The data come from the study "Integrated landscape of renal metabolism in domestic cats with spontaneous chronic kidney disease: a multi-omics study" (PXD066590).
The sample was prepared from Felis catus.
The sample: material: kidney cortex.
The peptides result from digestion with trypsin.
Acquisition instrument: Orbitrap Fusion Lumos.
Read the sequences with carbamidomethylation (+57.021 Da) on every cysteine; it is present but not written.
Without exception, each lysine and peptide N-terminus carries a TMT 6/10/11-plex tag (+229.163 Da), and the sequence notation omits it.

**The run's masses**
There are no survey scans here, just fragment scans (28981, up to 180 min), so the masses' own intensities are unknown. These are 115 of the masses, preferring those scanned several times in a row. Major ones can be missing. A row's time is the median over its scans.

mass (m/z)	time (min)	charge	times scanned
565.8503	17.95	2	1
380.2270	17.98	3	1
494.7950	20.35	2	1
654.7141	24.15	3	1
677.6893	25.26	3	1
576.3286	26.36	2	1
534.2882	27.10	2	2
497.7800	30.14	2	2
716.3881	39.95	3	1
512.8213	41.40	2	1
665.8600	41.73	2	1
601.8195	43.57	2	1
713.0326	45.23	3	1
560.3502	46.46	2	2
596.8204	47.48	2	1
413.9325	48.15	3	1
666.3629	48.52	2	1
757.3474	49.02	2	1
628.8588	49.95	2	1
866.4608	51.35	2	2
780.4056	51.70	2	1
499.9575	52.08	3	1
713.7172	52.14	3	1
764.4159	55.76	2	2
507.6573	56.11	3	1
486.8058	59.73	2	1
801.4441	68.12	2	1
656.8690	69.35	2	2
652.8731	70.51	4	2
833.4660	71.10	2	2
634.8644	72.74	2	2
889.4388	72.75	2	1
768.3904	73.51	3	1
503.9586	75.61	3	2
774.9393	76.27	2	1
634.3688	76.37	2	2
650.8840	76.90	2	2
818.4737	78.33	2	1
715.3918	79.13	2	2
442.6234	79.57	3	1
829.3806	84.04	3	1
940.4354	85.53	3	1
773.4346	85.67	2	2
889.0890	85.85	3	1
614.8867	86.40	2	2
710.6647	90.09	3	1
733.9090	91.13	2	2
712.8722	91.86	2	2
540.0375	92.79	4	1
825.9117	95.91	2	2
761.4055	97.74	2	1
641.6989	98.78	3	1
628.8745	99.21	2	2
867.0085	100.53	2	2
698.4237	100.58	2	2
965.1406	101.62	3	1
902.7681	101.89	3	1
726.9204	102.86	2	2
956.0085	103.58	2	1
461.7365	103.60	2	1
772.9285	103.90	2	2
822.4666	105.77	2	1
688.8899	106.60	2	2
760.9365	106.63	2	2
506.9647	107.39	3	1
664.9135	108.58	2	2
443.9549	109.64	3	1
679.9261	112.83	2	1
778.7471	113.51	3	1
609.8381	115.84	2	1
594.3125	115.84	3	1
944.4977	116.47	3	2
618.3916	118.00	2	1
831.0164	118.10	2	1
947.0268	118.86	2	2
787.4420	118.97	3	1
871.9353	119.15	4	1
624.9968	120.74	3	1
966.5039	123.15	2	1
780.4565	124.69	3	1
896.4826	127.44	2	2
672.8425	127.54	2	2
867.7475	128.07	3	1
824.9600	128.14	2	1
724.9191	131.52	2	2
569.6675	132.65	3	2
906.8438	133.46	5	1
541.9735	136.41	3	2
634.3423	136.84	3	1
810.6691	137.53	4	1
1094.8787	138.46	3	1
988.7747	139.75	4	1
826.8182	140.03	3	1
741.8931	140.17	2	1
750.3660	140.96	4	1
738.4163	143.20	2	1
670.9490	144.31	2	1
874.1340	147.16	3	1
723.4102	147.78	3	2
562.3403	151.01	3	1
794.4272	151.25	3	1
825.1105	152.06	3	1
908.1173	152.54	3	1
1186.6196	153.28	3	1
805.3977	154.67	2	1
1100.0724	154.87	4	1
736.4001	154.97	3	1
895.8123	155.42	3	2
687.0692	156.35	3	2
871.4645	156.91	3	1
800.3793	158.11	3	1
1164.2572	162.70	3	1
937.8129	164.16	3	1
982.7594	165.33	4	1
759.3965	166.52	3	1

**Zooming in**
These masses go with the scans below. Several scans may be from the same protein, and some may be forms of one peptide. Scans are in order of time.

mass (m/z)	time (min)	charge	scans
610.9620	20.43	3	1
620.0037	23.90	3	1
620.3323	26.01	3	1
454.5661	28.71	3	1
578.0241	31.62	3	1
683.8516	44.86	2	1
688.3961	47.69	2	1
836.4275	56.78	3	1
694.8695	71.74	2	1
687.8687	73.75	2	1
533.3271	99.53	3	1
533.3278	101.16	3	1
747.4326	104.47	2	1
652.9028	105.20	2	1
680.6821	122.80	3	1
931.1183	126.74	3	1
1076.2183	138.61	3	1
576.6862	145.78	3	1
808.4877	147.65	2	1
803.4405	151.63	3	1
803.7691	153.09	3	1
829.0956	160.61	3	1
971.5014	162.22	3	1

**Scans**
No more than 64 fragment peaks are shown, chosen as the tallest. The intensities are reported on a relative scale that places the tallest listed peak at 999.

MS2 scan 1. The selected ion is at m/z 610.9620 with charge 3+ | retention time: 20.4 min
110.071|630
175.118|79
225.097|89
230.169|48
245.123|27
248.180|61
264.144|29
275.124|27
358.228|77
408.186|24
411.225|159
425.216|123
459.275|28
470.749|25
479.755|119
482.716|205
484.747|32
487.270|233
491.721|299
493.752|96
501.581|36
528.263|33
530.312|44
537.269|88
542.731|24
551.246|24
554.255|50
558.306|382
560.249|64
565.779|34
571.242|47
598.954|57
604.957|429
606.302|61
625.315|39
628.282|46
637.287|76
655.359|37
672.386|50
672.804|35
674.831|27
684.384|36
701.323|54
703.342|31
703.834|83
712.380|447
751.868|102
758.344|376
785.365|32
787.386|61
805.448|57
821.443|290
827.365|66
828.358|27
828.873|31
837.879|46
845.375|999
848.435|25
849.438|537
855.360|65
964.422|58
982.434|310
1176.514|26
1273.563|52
Annotation: 175.118 y(1) | 425.216 y(3) | 554.255 y(4) | 701.323 y(5) | 758.344 y(6) | 845.375 y(7) | 982.434 y(8) | 491.721 y(8) 2+ | 560.249 y(9) 2+ | 1176.514 y(10) | 1273.563 y(11) | 637.287 y(11) 2+ | 672.804 y(12) 2+ | 358.228 b(1) | 487.270 b(2) | 558.306 b(3) | 655.359 b(4) | 712.380 b(5) | 849.438 b(6) | 493.752 b(7) 2+ | 537.269 b(8) 2+ | 565.779 b(9) 2+ | 703.834 b(11) 2+ | 785.365 b(12) 2+ | 828.873 b(13) 2+ | 245.123 y(2)-NH3 | 408.186 y(3)-NH3 | 827.365 y(7)-H2O | 964.422 y(8)-H2O | 482.716 y(8)-H2O 2+ | 551.246 y(9)-H2O 2+ | 628.282 y(11)-H2O 2+ | 484.747 b(7)-H2O 2+ | 528.263 b(8)-H2O 2+ | 459.275 a(2) | 530.312 a(3) | 684.384 a(5) | 821.443 a(6) | 604.957 prec-H2O 3+ | 225.097 internal HS | 275.124 internal HH | 110.071 Imm-H | 230.169 whole tag
Shortlist:
1) QEAPGHHSGFEYSR	confident, 99%

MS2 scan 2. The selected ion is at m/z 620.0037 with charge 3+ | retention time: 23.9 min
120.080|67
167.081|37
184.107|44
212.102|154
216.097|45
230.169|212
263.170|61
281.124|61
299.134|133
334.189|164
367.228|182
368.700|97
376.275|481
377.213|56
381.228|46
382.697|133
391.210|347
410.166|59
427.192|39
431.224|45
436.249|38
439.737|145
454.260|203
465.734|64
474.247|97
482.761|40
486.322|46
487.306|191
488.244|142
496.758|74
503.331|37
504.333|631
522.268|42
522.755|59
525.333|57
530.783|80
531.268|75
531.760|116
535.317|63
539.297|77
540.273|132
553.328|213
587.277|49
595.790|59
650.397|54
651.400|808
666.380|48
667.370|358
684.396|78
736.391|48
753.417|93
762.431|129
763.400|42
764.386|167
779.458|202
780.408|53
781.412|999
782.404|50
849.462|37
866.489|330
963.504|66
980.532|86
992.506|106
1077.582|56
Annotation: 376.275 y(1) | 504.333 y(2) | 651.400 y(3) | 779.458 y(4) | 866.489 y(5) | 980.532 y(6) | 1077.582 y(7) | 539.297 y(7) 2+ | 367.228 b(1) | 454.260 b(2) | 553.328 b(3) | 667.370 b(4) | 334.189 b(4) 2+ | 781.412 b(5) | 391.210 b(5) 2+ | 439.737 b(6) 2+ | 992.506 b(7) | 496.758 b(7) 2+ | 540.273 b(8) 2+ | 486.322 y(2)-H2O | 487.306 y(2)-NH3 | 762.431 y(4)-NH3 | 849.462 y(5)-NH3 | 963.504 y(6)-NH3 | 530.783 y(7)-NH3 2+ | 436.249 b(2)-H2O | 535.317 b(3)-H2O | 763.400 b(5)-H2O | 764.386 b(5)-NH3 | 382.697 b(5)-NH3 2+ | 431.224 b(6)-NH3 2+ | 488.244 b(7)-NH3 2+ | 531.268 b(8)-H2O 2+ | 531.760 b(8)-NH3 2+ | 595.790 b(9)-NH3 2+ | 525.333 a(3) | 753.417 a(5) | 184.107 internal NP-CO | 212.102 internal NP | 216.097 internal SQ | 281.124 internal PNS-H2O | 299.134 internal PNS | 427.192 internal PNSQ | 120.080 Imm-F | 230.169 whole tag
Shortlist:
1) HSVNNPNSQFQK	confident, 99%

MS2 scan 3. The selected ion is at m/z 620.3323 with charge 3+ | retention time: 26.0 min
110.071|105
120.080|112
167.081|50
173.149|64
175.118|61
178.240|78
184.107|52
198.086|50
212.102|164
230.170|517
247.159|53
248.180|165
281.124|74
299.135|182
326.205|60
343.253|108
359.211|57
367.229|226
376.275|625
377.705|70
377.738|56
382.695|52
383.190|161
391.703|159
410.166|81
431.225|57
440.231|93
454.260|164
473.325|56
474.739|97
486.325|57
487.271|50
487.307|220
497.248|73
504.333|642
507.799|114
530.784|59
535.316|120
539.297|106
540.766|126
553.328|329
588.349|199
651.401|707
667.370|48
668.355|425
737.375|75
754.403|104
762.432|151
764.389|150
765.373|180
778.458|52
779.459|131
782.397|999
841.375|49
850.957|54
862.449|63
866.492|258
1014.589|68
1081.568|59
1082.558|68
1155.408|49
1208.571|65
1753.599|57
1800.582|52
Relative to scan 2, the neutral mass is about 0.99 Da heavier. The peaks in common include scan 2's b(2), b(3), y(1), y(2), y(3), y(4), y(5) and y(7) 2+. Moved by the same mass, divided by the ion's charge: that scan's b(4) to 668.355, b(5) to 782.397, b(5) 2+ to 391.703, b(6) 2+ to 440.231, b(7) 2+ to 497.248.
Annotation: 376.275 y(1) | 504.333 y(2) | 651.401 y(3) | 326.205 y(3) 2+ | 779.459 y(4) | 866.492 y(5) | 539.297 y(7) 2+ | 367.229 b(1) | 454.260 b(2) | 553.328 b(3) | 668.355 b(4) | 782.397 b(5) | 391.703 b(5) 2+ | 440.231 b(6) 2+ | 497.248 b(7) 2+ | 540.766 b(8) 2+ | 486.325 y(2)-H2O | 487.307 y(2)-NH3 | 762.432 y(4)-NH3 | 530.784 y(7)-NH3 2+ | 535.316 b(3)-H2O | 764.389 b(5)-H2O | 765.373 b(5)-NH3 | 382.695 b(5)-H2O 2+ | 383.190 b(5)-NH3 2+ | 431.225 b(6)-H2O 2+ | 754.403 a(5) | 184.107 internal NP-CO | 212.102 internal NP | 281.124 internal PNS-H2O | 299.135 internal PNS | 110.071 Imm-H | 120.080 Imm-F | 230.170 whole tag
Shortlist:
1) HSVN(+0.98)NPNSQFQK	likely, 75%
2) HSVNN(+0.98)PNSQFQK	unlikely, 20%

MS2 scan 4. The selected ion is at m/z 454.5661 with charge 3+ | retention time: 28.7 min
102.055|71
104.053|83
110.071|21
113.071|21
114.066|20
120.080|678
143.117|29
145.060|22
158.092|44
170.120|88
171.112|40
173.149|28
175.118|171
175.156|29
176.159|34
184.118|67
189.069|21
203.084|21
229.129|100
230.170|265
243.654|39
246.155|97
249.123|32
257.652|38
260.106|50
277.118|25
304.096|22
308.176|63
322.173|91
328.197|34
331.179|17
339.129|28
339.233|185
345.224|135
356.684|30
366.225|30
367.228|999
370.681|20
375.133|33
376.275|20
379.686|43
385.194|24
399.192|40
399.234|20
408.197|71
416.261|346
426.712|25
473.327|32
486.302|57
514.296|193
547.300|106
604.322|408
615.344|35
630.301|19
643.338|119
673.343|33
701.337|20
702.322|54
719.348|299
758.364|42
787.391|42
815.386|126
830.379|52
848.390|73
Annotation: 175.118 y(1) | 246.155 y(2) | 345.224 y(3) | 416.261 y(4) | 547.300 y(5) | 604.322 y(6) | 719.348 y(7) | 848.390 y(8) | 367.228 b(1) | 184.118 b(1) 2+ | 514.296 b(2) | 257.652 b(2) 2+ | 643.338 b(3) | 322.173 b(3) 2+ | 758.364 b(4) | 379.686 b(4) 2+ | 815.386 b(5) | 408.197 b(5) 2+ | 158.092 y(1)-NH3 | 229.129 y(2)-NH3 | 328.197 y(3)-NH3 | 399.234 y(4)-NH3 | 702.322 y(7)-NH3 | 830.379 y(8)-H2O | 370.681 b(4)-H2O 2+ | 399.192 b(5)-H2O 2+ | 339.233 a(1) | 486.302 a(2) | 615.344 a(3) | 787.391 a(5) | 143.117 internal AV-CO | 171.112 internal AV | 189.069 internal GM | 203.084 internal MA | 249.123 internal FE-CO | 260.106 internal GMA | 277.118 internal FE | 304.096 internal N(+0.98)GM | 375.133 internal N(+0.98)GMA | 102.055 Imm-E | 104.053 Imm-M | 110.071 Imm-H | 120.080 Imm-F | 230.170 whole tag
Shortlist:
1) HFEN(+0.98)GMAVAR	confident, 99%

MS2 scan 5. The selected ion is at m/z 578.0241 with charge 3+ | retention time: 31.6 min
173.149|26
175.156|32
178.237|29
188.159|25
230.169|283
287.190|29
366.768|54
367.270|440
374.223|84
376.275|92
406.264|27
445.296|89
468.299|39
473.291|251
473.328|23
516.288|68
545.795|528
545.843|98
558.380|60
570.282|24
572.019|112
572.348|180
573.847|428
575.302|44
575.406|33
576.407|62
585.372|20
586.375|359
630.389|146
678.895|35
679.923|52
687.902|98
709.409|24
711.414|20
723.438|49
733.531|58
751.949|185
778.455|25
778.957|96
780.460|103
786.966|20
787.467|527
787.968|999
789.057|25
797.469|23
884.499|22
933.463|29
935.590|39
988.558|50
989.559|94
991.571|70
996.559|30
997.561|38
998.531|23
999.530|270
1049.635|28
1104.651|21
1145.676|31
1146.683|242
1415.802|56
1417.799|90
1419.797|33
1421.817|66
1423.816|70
Annotation: 376.275 y(1) | 733.531 y(2) | 367.270 y(2) 2+ | 935.590 y(4) | 468.299 y(4) 2+ | 1049.635 y(5) | 1146.683 y(6) | 573.847 y(6) 2+ | 630.389 y(7) 2+ | 679.923 y(8) 2+ | 723.438 y(9) 2+ | 287.190 b(1) | 374.223 b(2) | 473.291 b(3) | 586.375 b(4) | 797.469 b(6) | 884.499 b(7) | 999.530 b(8) | 678.895 b(9) 2+ | 445.296 a(3) | 558.380 a(4) | 572.019 prec-H2O 3+ | 572.348 prec-NH3 3+ | 230.169 whole tag
Shortlist:
1) GSVLPNSDKK	confident, 99%

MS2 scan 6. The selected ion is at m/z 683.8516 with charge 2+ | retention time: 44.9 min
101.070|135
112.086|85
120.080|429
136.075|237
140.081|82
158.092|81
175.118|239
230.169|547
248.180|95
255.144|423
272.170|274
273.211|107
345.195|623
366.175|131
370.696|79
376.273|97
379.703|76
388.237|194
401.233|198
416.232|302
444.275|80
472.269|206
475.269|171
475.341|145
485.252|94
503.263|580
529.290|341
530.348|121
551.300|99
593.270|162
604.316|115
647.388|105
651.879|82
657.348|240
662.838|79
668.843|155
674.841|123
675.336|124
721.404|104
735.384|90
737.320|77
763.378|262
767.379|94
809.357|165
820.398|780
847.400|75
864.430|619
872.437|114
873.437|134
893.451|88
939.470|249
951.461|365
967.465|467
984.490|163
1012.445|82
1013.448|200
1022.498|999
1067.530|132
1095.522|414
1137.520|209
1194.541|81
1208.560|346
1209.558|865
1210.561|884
Annotation: 175.118 y(1) | 272.170 y(2) | 604.316 y(5) | 767.379 y(6) | 864.430 y(7) | 951.461 y(8) | 1022.498 y(9) | 345.195 b(1) | 416.232 b(2) | 503.263 b(3) | 763.378 b(5) | 820.398 b(6) | 967.465 b(7) | 1095.522 b(8) | 158.092 y(1)-NH3 | 255.144 y(2)-NH3 | 847.400 y(7)-NH3 | 485.252 b(3)-H2O | 388.237 a(2) | 475.269 a(3) | 735.384 a(5) | 939.470 a(7) | 1067.530 a(8) | 674.841 prec-H2O 2+ | 675.336 prec-NH3 2+ | 593.270 internal PYGFQ | 101.070 Imm-Q | 112.086 Imm-R-NH3 | 120.080 Imm-F | 136.075 Imm-Y | 230.169 whole tag
Shortlist:
1) DASPYGFQPR	confident, 99%

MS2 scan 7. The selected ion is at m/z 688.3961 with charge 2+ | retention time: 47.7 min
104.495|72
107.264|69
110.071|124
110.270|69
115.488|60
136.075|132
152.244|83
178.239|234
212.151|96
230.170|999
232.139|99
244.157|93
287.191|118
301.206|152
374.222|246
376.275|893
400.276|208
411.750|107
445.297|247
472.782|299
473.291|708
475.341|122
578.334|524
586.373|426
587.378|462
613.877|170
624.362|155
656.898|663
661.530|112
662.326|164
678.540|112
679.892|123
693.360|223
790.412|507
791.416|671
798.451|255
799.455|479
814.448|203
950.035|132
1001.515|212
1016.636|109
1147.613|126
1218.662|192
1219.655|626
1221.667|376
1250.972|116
Against scan 5, this peptide measures about 356.27 Da lighter. The peaks in common include scan 5's b(1), b(2), b(3), b(4) and y(1). Shifted by that mass: scan 5's y(5) to 693.360 (y(4) here), y(6) to 790.412 (y(5) here).
Annotation: 376.275 y(1) | 578.334 y(3) | 693.360 y(4) | 790.412 y(5) | 287.191 b(1) | 374.222 b(2) | 473.291 b(3) | 586.373 b(4) | 798.451 b(6) | 445.297 a(3) | 230.170 whole tag
Shortlist:
1) GSVLPN(+0.98)SDK	confident, 99%

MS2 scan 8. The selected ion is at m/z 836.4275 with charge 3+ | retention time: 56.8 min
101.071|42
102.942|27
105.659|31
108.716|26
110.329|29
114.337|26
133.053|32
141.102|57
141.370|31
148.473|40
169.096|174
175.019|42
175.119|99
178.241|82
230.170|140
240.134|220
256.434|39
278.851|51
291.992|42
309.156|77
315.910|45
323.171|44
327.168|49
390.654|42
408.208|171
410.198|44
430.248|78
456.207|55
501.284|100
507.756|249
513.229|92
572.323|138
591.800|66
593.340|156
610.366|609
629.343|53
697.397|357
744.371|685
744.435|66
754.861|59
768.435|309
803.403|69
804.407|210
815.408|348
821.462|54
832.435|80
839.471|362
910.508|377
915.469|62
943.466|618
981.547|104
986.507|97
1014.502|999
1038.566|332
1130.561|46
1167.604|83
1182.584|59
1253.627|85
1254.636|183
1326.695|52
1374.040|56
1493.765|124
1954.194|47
Annotation: 175.119 y(1) | 610.366 y(5) | 697.397 y(6) | 768.435 y(7) | 839.471 y(8) | 910.508 y(9) | 981.547 y(10) | 1038.566 y(11) | 1167.604 y(12) | 1254.636 y(13) | 1493.765 y(16) | 430.248 b(2) | 501.284 b(3) | 572.323 b(4) | 629.343 b(5) | 744.371 b(6) | 815.408 b(7) | 943.466 b(8) | 1014.502 b(9) | 1182.584 b(11) | 1253.627 b(12) | 593.340 y(5)-NH3 | 821.462 y(8)-H2O | 915.469 a(8) | 986.507 a(9) | 141.102 internal AP-CO | 169.096 internal AP | 240.134 internal APA | 323.171 internal PPQ | 327.168 internal PAAS | 456.207 internal PAASE | 513.229 internal PAASEG | 101.071 Imm-Q | 230.170 whole tag
Shortlist:
1) AEAAGDAQAPAASEGAAAASPPQLR	confident, 99%

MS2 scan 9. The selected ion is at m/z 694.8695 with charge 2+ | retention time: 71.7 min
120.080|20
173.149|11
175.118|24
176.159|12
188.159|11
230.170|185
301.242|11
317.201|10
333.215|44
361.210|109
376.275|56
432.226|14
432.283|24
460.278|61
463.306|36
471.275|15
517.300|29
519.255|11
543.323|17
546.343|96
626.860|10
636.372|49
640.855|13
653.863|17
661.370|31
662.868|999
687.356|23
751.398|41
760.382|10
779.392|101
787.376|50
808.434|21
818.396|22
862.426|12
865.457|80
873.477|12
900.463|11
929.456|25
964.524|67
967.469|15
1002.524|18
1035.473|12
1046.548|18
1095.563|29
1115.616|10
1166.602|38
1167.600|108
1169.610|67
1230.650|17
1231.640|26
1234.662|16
Annotation: 376.275 y(1) | 463.306 y(2) | 929.456 y(6) | 361.210 b(1) | 460.278 b(2) | 517.300 b(3) | 779.392 b(5) | 546.343 y(3)-CH4SO | 661.370 y(4)-CH4SO | 808.434 y(5)-CH4SO | 865.457 y(6)-CH4SO | 964.524 y(7)-CH4SO | 862.426 b(6)-CH4SO | 333.215 a(1) | 432.283 a(2) | 751.398 a(5) | 662.868 prec-CH4SO 2+ | 120.080 Imm-F | 230.170 whole tag
Shortlist:
1) MVGFDM(+15.99)SK	confident, 99%

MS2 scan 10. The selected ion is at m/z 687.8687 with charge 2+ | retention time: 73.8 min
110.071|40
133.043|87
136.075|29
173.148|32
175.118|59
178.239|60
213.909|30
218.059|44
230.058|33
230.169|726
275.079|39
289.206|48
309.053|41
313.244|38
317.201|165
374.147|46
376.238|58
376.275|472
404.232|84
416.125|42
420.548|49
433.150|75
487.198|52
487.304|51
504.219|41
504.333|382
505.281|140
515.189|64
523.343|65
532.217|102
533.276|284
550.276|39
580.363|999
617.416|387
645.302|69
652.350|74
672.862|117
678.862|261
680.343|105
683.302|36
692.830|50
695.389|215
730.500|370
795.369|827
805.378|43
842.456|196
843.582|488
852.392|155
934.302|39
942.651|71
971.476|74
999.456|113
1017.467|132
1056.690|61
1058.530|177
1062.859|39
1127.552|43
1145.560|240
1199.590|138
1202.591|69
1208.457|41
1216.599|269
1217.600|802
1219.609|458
Annotation: 376.275 y(1) | 523.343 y(2) | 580.363 y(3) | 695.389 y(4) | 842.456 y(5) | 1058.530 y(7) | 317.201 b(1) | 404.232 b(2) | 533.276 b(3) | 680.343 b(4) | 795.369 b(5) | 852.392 b(6) | 999.456 b(7) | 289.206 a(1) | 376.238 a(2) | 505.281 a(3) | 652.350 a(4) | 678.862 prec-H2O 2+ | 230.169 whole tag
Shortlist:
1) SSEFDGFK	confident, 99%

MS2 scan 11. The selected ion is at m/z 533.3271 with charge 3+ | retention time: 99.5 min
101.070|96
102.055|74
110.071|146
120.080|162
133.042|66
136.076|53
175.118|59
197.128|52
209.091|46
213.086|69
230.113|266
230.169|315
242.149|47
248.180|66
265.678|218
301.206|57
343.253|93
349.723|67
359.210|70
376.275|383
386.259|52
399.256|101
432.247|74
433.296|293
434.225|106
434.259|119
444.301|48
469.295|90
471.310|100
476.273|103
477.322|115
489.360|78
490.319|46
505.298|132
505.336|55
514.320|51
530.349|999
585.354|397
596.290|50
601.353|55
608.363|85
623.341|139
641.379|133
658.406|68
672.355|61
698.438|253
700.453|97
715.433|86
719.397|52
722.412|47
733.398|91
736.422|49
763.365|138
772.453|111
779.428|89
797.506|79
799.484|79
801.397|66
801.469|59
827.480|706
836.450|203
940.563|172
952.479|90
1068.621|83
Annotation: 376.275 y(1) | 433.296 y(2) | 530.349 y(3) | 265.678 y(3) 2+ | 658.406 y(4) | 343.253 b(1) | 471.310 b(2) | 585.354 b(3) | 698.438 b(4) | 827.480 b(5) | 940.563 b(6) | 1068.621 b(7) | 641.379 y(4)-NH3 | 799.484 prec 2+ | 242.149 internal LQ | 101.070 Imm-Q | 230.169 whole tag
Shortlist:
1) LQNLQ(+0.98)LQPGK	confident, 99%

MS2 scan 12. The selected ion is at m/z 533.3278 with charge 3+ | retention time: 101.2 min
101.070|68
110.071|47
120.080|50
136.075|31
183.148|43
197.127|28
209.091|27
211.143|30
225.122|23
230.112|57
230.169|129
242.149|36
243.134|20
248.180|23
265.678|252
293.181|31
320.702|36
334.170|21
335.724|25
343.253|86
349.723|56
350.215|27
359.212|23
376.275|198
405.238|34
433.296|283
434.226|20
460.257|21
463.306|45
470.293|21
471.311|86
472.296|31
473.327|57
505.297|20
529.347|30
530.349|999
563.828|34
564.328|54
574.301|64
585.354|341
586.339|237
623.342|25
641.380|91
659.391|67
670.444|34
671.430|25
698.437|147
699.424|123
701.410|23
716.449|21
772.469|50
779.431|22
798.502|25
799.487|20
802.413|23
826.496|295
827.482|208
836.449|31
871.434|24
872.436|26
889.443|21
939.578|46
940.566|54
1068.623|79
Same precursor as scan 11, but 2 min later. A modification may sit on another residue here, which would move the fragments between the two sites. The peaks in common include scan 11's b(2), b(3), b(4), b(7), y(1), y(2), y(3) and y(3) 2+.
Annotation: 376.275 y(1) | 433.296 y(2) | 530.349 y(3) | 265.678 y(3) 2+ | 659.391 y(4) | 772.469 y(5) | 564.328 y(8) 2+ | 343.253 b(1) | 471.311 b(2) | 585.354 b(3) | 698.437 b(4) | 826.496 b(5) | 939.578 b(6) | 1068.623 b(7) | 641.380 y(4)-H2O | 670.444 a(4) | 798.502 a(5) | 799.487 prec 2+ | 242.149 internal LQ | 243.134 internal LQ(+0.98) | 101.070 Imm-Q | 230.169 whole tag
Shortlist:
1) LQNLQLQ(+0.98)PGK	confident, 99%

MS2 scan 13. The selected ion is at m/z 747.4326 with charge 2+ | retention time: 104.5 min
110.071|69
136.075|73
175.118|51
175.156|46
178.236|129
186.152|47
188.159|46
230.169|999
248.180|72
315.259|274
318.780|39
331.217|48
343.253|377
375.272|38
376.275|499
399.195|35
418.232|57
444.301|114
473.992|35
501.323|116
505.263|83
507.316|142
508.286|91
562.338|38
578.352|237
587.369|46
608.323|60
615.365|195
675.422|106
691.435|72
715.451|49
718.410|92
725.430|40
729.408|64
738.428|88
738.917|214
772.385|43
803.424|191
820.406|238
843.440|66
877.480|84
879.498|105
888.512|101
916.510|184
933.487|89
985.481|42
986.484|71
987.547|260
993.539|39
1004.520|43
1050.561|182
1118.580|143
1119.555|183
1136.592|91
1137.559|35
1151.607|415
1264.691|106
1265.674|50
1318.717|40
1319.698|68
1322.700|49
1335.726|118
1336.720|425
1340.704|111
Annotation: 376.275 y(1) | 507.316 y(2) | 578.352 y(3) | 691.435 y(4) | 879.498 y(6) | 993.539 y(7) | 1050.561 y(8) | 1151.607 y(9) | 343.253 b(1) | 444.301 b(2) | 501.323 b(3) | 615.365 b(4) | 803.424 b(6) | 916.510 b(7) | 987.547 b(8) | 1118.580 b(9) | 315.259 a(1) | 587.369 a(4) | 888.512 a(7) | 738.428 prec-H2O 2+ | 738.917 prec-NH3 2+ | 230.169 whole tag
Shortlist:
1) ITGNMGLAMK	confident, 99%
Likely co-fragmented peptide: GMSISDLADK [z=2] - 418.232 b(2) | 505.263 b(3) | 562.338 y(3) | 675.422 y(4) | 820.406 b(6) | 877.480 y(6) | 933.487 b(7) | 1004.520 b(8) | 1119.555 b(9)

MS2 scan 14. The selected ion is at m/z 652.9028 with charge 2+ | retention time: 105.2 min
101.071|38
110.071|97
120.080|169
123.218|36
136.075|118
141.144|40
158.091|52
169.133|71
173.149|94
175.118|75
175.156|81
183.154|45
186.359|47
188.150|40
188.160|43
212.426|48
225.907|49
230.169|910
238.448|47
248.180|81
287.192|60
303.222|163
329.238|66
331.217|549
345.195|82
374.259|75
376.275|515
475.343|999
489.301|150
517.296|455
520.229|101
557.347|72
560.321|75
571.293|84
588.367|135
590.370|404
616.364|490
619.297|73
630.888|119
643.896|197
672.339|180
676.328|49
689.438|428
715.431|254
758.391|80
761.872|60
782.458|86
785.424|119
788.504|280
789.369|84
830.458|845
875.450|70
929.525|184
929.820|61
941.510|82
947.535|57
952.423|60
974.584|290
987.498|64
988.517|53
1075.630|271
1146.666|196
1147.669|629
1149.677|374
Annotation: 376.275 y(1) | 475.343 y(2) | 590.370 y(3) | 689.438 y(4) | 788.504 y(5) | 974.584 y(6) | 331.217 b(1) | 517.296 b(2) | 616.364 b(3) | 715.431 b(4) | 830.458 b(5) | 929.525 b(6) | 303.222 a(1) | 489.301 a(2) | 588.367 a(3) | 643.896 prec-H2O 2+ | 230.169 whole tag
Shortlist:
1) TWVVDVK	confident, 99%

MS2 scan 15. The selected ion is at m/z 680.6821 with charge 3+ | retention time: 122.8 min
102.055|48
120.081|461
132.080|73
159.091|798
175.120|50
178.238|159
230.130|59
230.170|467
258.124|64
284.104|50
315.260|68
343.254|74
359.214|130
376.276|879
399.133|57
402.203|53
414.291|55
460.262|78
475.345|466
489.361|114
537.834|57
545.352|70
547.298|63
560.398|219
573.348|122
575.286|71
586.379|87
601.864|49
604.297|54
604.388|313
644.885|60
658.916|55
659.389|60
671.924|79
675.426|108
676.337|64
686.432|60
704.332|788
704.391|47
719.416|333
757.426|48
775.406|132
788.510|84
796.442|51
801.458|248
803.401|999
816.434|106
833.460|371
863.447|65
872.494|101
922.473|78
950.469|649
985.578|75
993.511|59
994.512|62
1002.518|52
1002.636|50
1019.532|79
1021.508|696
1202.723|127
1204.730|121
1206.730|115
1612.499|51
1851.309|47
Annotation: 376.276 y(1) | 475.345 y(2) | 604.388 y(3) | 719.416 y(4) | 833.460 y(5) | 1019.532 y(6) | 575.286 b(3) | 704.332 b(4) | 803.401 b(5) | 950.469 b(6) | 1021.508 b(7) | 586.379 y(3)-H2O | 816.434 y(5)-NH3 | 1002.518 y(6)-NH3 | 547.298 a(3) | 676.337 a(4) | 775.406 a(5) | 922.473 a(6) | 993.511 a(7) | 230.130 internal AW-CO | 258.124 internal AW | 102.055 Imm-E | 120.081 Imm-F | 159.091 Imm-W | 230.170 whole tag | 994.512 a(7) M+1
Shortlist:
1) SEEEVFAWNN(+0.98)EVK	confident, 98%

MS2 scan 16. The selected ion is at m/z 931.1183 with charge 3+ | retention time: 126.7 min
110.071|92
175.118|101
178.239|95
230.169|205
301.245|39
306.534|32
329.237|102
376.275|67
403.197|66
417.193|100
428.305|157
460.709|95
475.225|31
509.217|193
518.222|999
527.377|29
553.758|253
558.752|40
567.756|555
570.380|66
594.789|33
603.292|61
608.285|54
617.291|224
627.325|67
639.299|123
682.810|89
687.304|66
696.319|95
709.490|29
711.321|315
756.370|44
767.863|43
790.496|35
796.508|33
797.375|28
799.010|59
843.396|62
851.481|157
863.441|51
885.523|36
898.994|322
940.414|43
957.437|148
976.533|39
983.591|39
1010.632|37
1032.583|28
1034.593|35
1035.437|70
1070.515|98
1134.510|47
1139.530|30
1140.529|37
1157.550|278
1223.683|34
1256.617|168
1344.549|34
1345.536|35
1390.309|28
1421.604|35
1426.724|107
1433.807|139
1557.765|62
Annotation: 175.118 y(1) | 627.325 y(5) | 843.396 y(7) | 957.437 y(8) | 1070.515 y(9) | 1157.550 y(10) | 1256.617 y(11) | 1426.724 y(13) | 1557.765 y(14) | 639.299 b(3) | 696.319 b(4) | 417.193 b(5) 2+ | 460.709 b(6) 2+ | 1035.437 b(7) | 518.222 b(7) 2+ | 1134.510 b(8) | 567.756 b(8) 2+ | 617.291 b(9) 2+ | 682.810 b(10) 2+ | 711.321 b(11) 2+ | 767.863 b(12) 2+ | 940.414 y(8)-NH3 | 1140.529 y(10)-NH3 | 509.217 b(7)-H2O 2+ | 558.752 b(8)-H2O 2+ | 608.285 b(9)-H2O 2+ | 110.071 Imm-H | 230.169 whole tag
Shortlist:
1) YMN(+0.98)GHSDVVMGLVSLNSESLHDR at M+1	probable, 90%

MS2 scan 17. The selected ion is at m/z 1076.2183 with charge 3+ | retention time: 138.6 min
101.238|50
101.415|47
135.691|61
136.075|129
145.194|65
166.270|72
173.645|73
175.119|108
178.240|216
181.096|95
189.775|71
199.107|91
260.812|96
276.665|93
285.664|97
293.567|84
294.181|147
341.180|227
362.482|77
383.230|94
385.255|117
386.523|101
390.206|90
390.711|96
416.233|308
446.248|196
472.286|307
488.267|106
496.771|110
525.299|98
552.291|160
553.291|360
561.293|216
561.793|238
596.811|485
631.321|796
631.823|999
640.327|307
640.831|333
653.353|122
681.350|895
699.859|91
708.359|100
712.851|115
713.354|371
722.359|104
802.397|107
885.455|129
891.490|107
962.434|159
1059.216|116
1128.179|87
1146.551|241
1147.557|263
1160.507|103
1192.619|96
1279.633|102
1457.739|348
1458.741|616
Annotation: nothing assigned
Shortlist: no peptide assigned
Part of the spectrum fits: ADHQPLTEASYVNLPTIALCNTDSPLR [z=3] - 175.119 y(1) | 385.255 y(3) | 416.233 b(2) | 472.286 y(4) | 553.291 b(3) | 681.350 b(4) | 891.490 b(6) | 962.434 y(8) | 1146.551 y(10) | 1192.619 b(9) | 1457.739 y(13)

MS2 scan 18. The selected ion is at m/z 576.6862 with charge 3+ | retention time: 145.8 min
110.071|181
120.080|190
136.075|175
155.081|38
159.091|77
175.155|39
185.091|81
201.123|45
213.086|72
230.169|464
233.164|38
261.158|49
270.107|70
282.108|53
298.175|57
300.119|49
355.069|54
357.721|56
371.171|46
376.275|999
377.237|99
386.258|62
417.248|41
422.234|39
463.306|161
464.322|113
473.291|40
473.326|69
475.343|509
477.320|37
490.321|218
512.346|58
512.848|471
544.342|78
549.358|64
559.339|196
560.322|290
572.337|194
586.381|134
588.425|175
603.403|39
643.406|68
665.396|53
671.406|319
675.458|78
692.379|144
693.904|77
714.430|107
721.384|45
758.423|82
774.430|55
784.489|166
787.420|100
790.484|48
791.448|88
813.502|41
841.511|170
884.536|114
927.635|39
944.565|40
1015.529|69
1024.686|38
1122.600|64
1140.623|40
Annotation: 376.275 y(1) | 475.343 y(2) | 588.425 y(3) | 675.458 y(4) | 790.484 y(5) | 944.565 y(7) | 386.258 b(2) | 572.337 b(3) | 671.406 b(4) | 784.489 b(5) | 841.511 b(6) | 1140.623 b(9) | 544.342 a(3) | 270.107 internal GPD | 282.108 internal PDS-H2O | 300.119 internal PDS | 159.091 Imm-W | 230.169 whole tag
Shortlist:
1) VGWVLGPDSLVK	confident, 99%

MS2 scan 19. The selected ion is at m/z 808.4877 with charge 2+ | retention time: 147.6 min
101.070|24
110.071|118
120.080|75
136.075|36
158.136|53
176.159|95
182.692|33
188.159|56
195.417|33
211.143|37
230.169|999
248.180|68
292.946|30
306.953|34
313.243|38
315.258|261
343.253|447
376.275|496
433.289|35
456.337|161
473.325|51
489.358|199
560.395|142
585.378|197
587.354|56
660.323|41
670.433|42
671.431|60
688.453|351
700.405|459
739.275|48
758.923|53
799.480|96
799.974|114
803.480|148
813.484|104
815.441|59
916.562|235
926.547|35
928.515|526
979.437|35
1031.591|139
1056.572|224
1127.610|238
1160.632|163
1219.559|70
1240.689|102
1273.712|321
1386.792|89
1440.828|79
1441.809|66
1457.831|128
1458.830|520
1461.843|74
Annotation: 376.275 y(1) | 489.358 y(2) | 560.395 y(3) | 688.453 y(4) | 803.480 y(5) | 916.562 y(6) | 1031.591 y(7) | 1160.632 y(8) | 1273.712 y(9) | 343.253 b(1) | 456.337 b(2) | 585.378 b(3) | 700.405 b(4) | 813.484 b(5) | 928.515 b(6) | 1056.572 b(7) | 1127.610 b(8) | 1240.689 b(9) | 671.431 y(4)-NH3 | 315.258 a(1) | 799.480 prec-H2O 2+ | 799.974 prec-NH3 2+ | 101.070 Imm-Q | 230.169 whole tag
Shortlist:
1) ILEDLDQALK	confident, 99%

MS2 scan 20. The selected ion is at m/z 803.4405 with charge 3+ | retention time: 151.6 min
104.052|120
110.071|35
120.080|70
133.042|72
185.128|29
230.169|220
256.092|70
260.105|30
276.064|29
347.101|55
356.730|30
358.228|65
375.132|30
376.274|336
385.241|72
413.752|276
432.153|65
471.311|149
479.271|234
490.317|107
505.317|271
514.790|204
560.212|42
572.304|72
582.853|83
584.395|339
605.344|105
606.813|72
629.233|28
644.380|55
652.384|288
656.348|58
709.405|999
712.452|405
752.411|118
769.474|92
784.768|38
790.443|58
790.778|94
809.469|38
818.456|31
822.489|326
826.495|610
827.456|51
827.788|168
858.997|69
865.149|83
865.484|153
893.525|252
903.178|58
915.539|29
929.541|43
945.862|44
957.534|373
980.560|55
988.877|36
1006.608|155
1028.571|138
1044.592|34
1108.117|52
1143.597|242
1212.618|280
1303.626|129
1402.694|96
Annotation: 376.274 y(1) | 505.317 y(2) | 652.384 y(3) | 709.405 y(4) | 822.489 y(5) | 893.525 y(6) | 1006.608 y(7) | 358.228 b(1) | 471.311 b(2) | 584.395 b(3) | 712.452 b(4) | 769.474 b(5) | 826.495 b(6) | 957.534 b(7) | 1028.571 b(8) | 1143.597 b(9) | 1303.626 b(10) | 1402.694 b(11) | 809.469 b(6)-NH3 | 929.541 a(7) | 185.128 internal LA | 260.105 internal CV | 276.064 internal DC | 347.101 internal ADC | 375.132 internal DCV | 104.052 Imm-M | 120.080 Imm-F | 133.042 Imm-C(cam) | 230.169 whole tag
Shortlist:
1) QLIQGGMADCVLALGFEK	confident, 99%

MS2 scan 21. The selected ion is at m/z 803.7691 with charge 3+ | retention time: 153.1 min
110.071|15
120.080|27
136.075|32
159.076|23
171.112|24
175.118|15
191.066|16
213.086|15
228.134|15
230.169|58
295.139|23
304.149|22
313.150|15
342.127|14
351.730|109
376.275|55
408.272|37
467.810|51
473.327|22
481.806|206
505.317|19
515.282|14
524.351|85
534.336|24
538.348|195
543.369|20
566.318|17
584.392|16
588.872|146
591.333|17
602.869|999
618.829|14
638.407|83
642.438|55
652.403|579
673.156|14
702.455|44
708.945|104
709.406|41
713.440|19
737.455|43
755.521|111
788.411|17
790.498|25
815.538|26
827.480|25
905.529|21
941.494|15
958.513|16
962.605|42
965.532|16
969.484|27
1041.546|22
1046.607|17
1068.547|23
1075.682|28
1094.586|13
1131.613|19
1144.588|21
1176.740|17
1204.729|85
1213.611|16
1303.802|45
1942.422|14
Relative to scan 20, this peptide measures about 0.99 Da heavier. Shared peaks include scan 20's b(3), y(1), y(2) and y(4). Moved by the same mass: that scan's b(4) to 713.440, b(6) to 827.480, b(7) to 958.513, b(9) to 1144.588.
Annotation: 376.275 y(1) | 505.317 y(2) | 709.406 y(4) | 584.392 b(3) | 713.440 b(4) | 827.480 b(6) | 958.513 b(7) | 1144.588 b(9) | 941.494 b(7)-NH3 | 120.080 Imm-F | 230.169 whole tag
Shortlist:
1) QLIQ(+0.98)GGMADCVLALGFEK	probable, 85%

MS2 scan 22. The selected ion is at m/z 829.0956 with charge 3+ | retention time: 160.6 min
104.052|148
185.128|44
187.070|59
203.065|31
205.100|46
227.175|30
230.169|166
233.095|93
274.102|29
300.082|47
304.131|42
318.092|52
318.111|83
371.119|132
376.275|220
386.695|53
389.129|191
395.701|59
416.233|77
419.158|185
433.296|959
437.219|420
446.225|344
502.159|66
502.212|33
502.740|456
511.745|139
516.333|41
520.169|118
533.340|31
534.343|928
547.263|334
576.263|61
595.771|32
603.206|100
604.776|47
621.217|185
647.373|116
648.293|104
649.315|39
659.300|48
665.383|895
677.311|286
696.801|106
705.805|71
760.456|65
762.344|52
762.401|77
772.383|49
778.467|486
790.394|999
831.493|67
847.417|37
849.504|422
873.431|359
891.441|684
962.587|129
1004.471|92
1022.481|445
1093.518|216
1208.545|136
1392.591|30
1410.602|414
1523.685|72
Annotation: 376.275 y(1) | 433.296 y(2) | 534.343 y(3) | 665.383 y(4) | 778.467 y(5) | 849.504 y(6) | 962.587 y(7) | 416.233 b(2) | 576.263 b(3) | 677.311 b(4) | 790.394 b(5) | 891.441 b(6) | 1022.481 b(7) | 1093.518 b(8) | 1208.545 b(9) | 1410.602 b(11) | 1523.685 b(12) | 516.333 y(3)-H2O | 647.373 y(4)-H2O | 760.456 y(5)-H2O | 831.493 y(6)-H2O | 659.300 b(4)-H2O | 772.383 b(5)-H2O | 873.431 b(6)-H2O | 1004.471 b(7)-H2O | 1392.591 b(11)-H2O | 649.315 a(4) | 762.401 a(5) | 185.128 internal LA | 187.070 internal AD | 203.065 internal DS | 205.100 internal TM-CO | 227.175 internal LL | 233.095 internal TM | 274.102 internal ADS | 300.082 internal DSD-H2O | 304.131 internal TMA | 318.092 internal DSD | 318.111 internal MAD | 389.129 internal ADSD | 419.158 internal TMAD | 104.052 Imm-M | 230.169 whole tag
Shortlist:
1) ADCTITMADSDLLALMTGK	confident, 99%

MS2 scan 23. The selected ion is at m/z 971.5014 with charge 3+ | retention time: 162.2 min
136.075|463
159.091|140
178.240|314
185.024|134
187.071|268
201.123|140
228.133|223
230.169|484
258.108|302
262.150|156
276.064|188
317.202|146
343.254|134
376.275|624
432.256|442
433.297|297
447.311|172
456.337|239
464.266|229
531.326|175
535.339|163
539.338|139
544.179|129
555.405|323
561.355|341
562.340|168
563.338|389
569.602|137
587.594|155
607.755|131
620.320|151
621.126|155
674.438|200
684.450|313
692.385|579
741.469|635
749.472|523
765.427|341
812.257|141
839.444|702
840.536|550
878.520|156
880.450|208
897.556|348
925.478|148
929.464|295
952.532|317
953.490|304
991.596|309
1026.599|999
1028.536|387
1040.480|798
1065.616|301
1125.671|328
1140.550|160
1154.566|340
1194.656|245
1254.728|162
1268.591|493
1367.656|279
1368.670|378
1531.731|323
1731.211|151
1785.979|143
Annotation: 262.150 y(2) | 432.256 y(4) | 531.326 y(5) | 765.427 y(7) | 880.450 y(8) | 1040.480 y(9) | 1268.591 y(11) | 1367.656 y(12) | 343.254 b(1) | 456.337 b(2) | 555.405 b(3) | 684.450 b(4) | 741.469 b(5) | 840.536 b(6) | 897.556 b(7) | 1026.599 b(8) | 1125.671 b(9) | 228.133 internal AVG | 136.075 Imm-Y | 230.169 whole tag | 1368.670 y(12) M+1
Shortlist:
1) ILVEGVGEVQEYVDICDYAVGLSR	confident, 99%

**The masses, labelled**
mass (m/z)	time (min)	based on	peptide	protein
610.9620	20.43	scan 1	QEAPGHHSGFEYSR	CTH
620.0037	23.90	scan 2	HSVNNPNSQFQK	SCP2
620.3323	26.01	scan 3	HSVN(+0.98)NPNSQFQK (site uncertain)	SCP2
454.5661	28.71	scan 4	HFEN(+0.98)GMAVAR	CTH
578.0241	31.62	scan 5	GSVLPNSDKK	SCP2
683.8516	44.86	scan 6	DASPYGFQPR	CTH
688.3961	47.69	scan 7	GSVLPN(+0.98)SDK	SCP2
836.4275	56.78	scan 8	AEAAGDAQAPAASEGAAAASPPQLR	VAT1
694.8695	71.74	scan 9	MVGFDM(+15.99)SK	SCP2
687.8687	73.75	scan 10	SSEFDGFK	SCP2
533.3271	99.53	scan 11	LQNLQ(+0.98)LQPGK	SCP2
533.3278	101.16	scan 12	LQNLQLQ(+0.98)PGK	SCP2
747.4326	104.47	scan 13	ITGNMGLAMK	SCP2
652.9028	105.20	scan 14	TWVVDVK	SCP2
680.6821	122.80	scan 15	SEEEVFAWNN(+0.98)EVK	ALDH7A1
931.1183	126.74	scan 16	YMN(+0.98)GHSDVVMGLVSLNSESLHDR at M+1	CTH
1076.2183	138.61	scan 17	no label	-
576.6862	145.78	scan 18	VGWVLGPDSLVK	KYAT1
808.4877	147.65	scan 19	ILEDLDQALK	CTH
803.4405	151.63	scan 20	QLIQGGMADCVLALGFEK	SCP2
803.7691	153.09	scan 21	QLIQ(+0.98)GGMADCVLALGFEK	SCP2
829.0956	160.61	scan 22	ADCTITMADSDLLALMTGK	SCP2
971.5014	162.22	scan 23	ILVEGVGEVQEYVDICDYAVGLSR	ALDH7A1

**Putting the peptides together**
- Scans 1, 4, 6, 16 and 19: 5 peptides of Cystathionine gamma-lyase (CTH, A0ABI7Y2U1). These scans cover residues 5-14, 49-62, 213-235, 269-278 and 386-395 of its 405 residues.
- Scans 2, 3, 5, 7, 9, 10, 11, 12, 13, 14, 20, 21 and 22: 10 peptides of Sterol carrier protein 2 (SCP2, A0ABI7ZBT2). These scans cover residues 120-137, 209-220, 293-300, 440-447, 488-494, 498-526 and 540-559 of its 562 residues.
- Scans 15 and 23: 2 peptides of aldehyde dehydrogenase (NAD(+)) (ALDH7A1, A0ABI7ZXA3). These scans cover residues 214-237 and 515-527 of its 614 residues.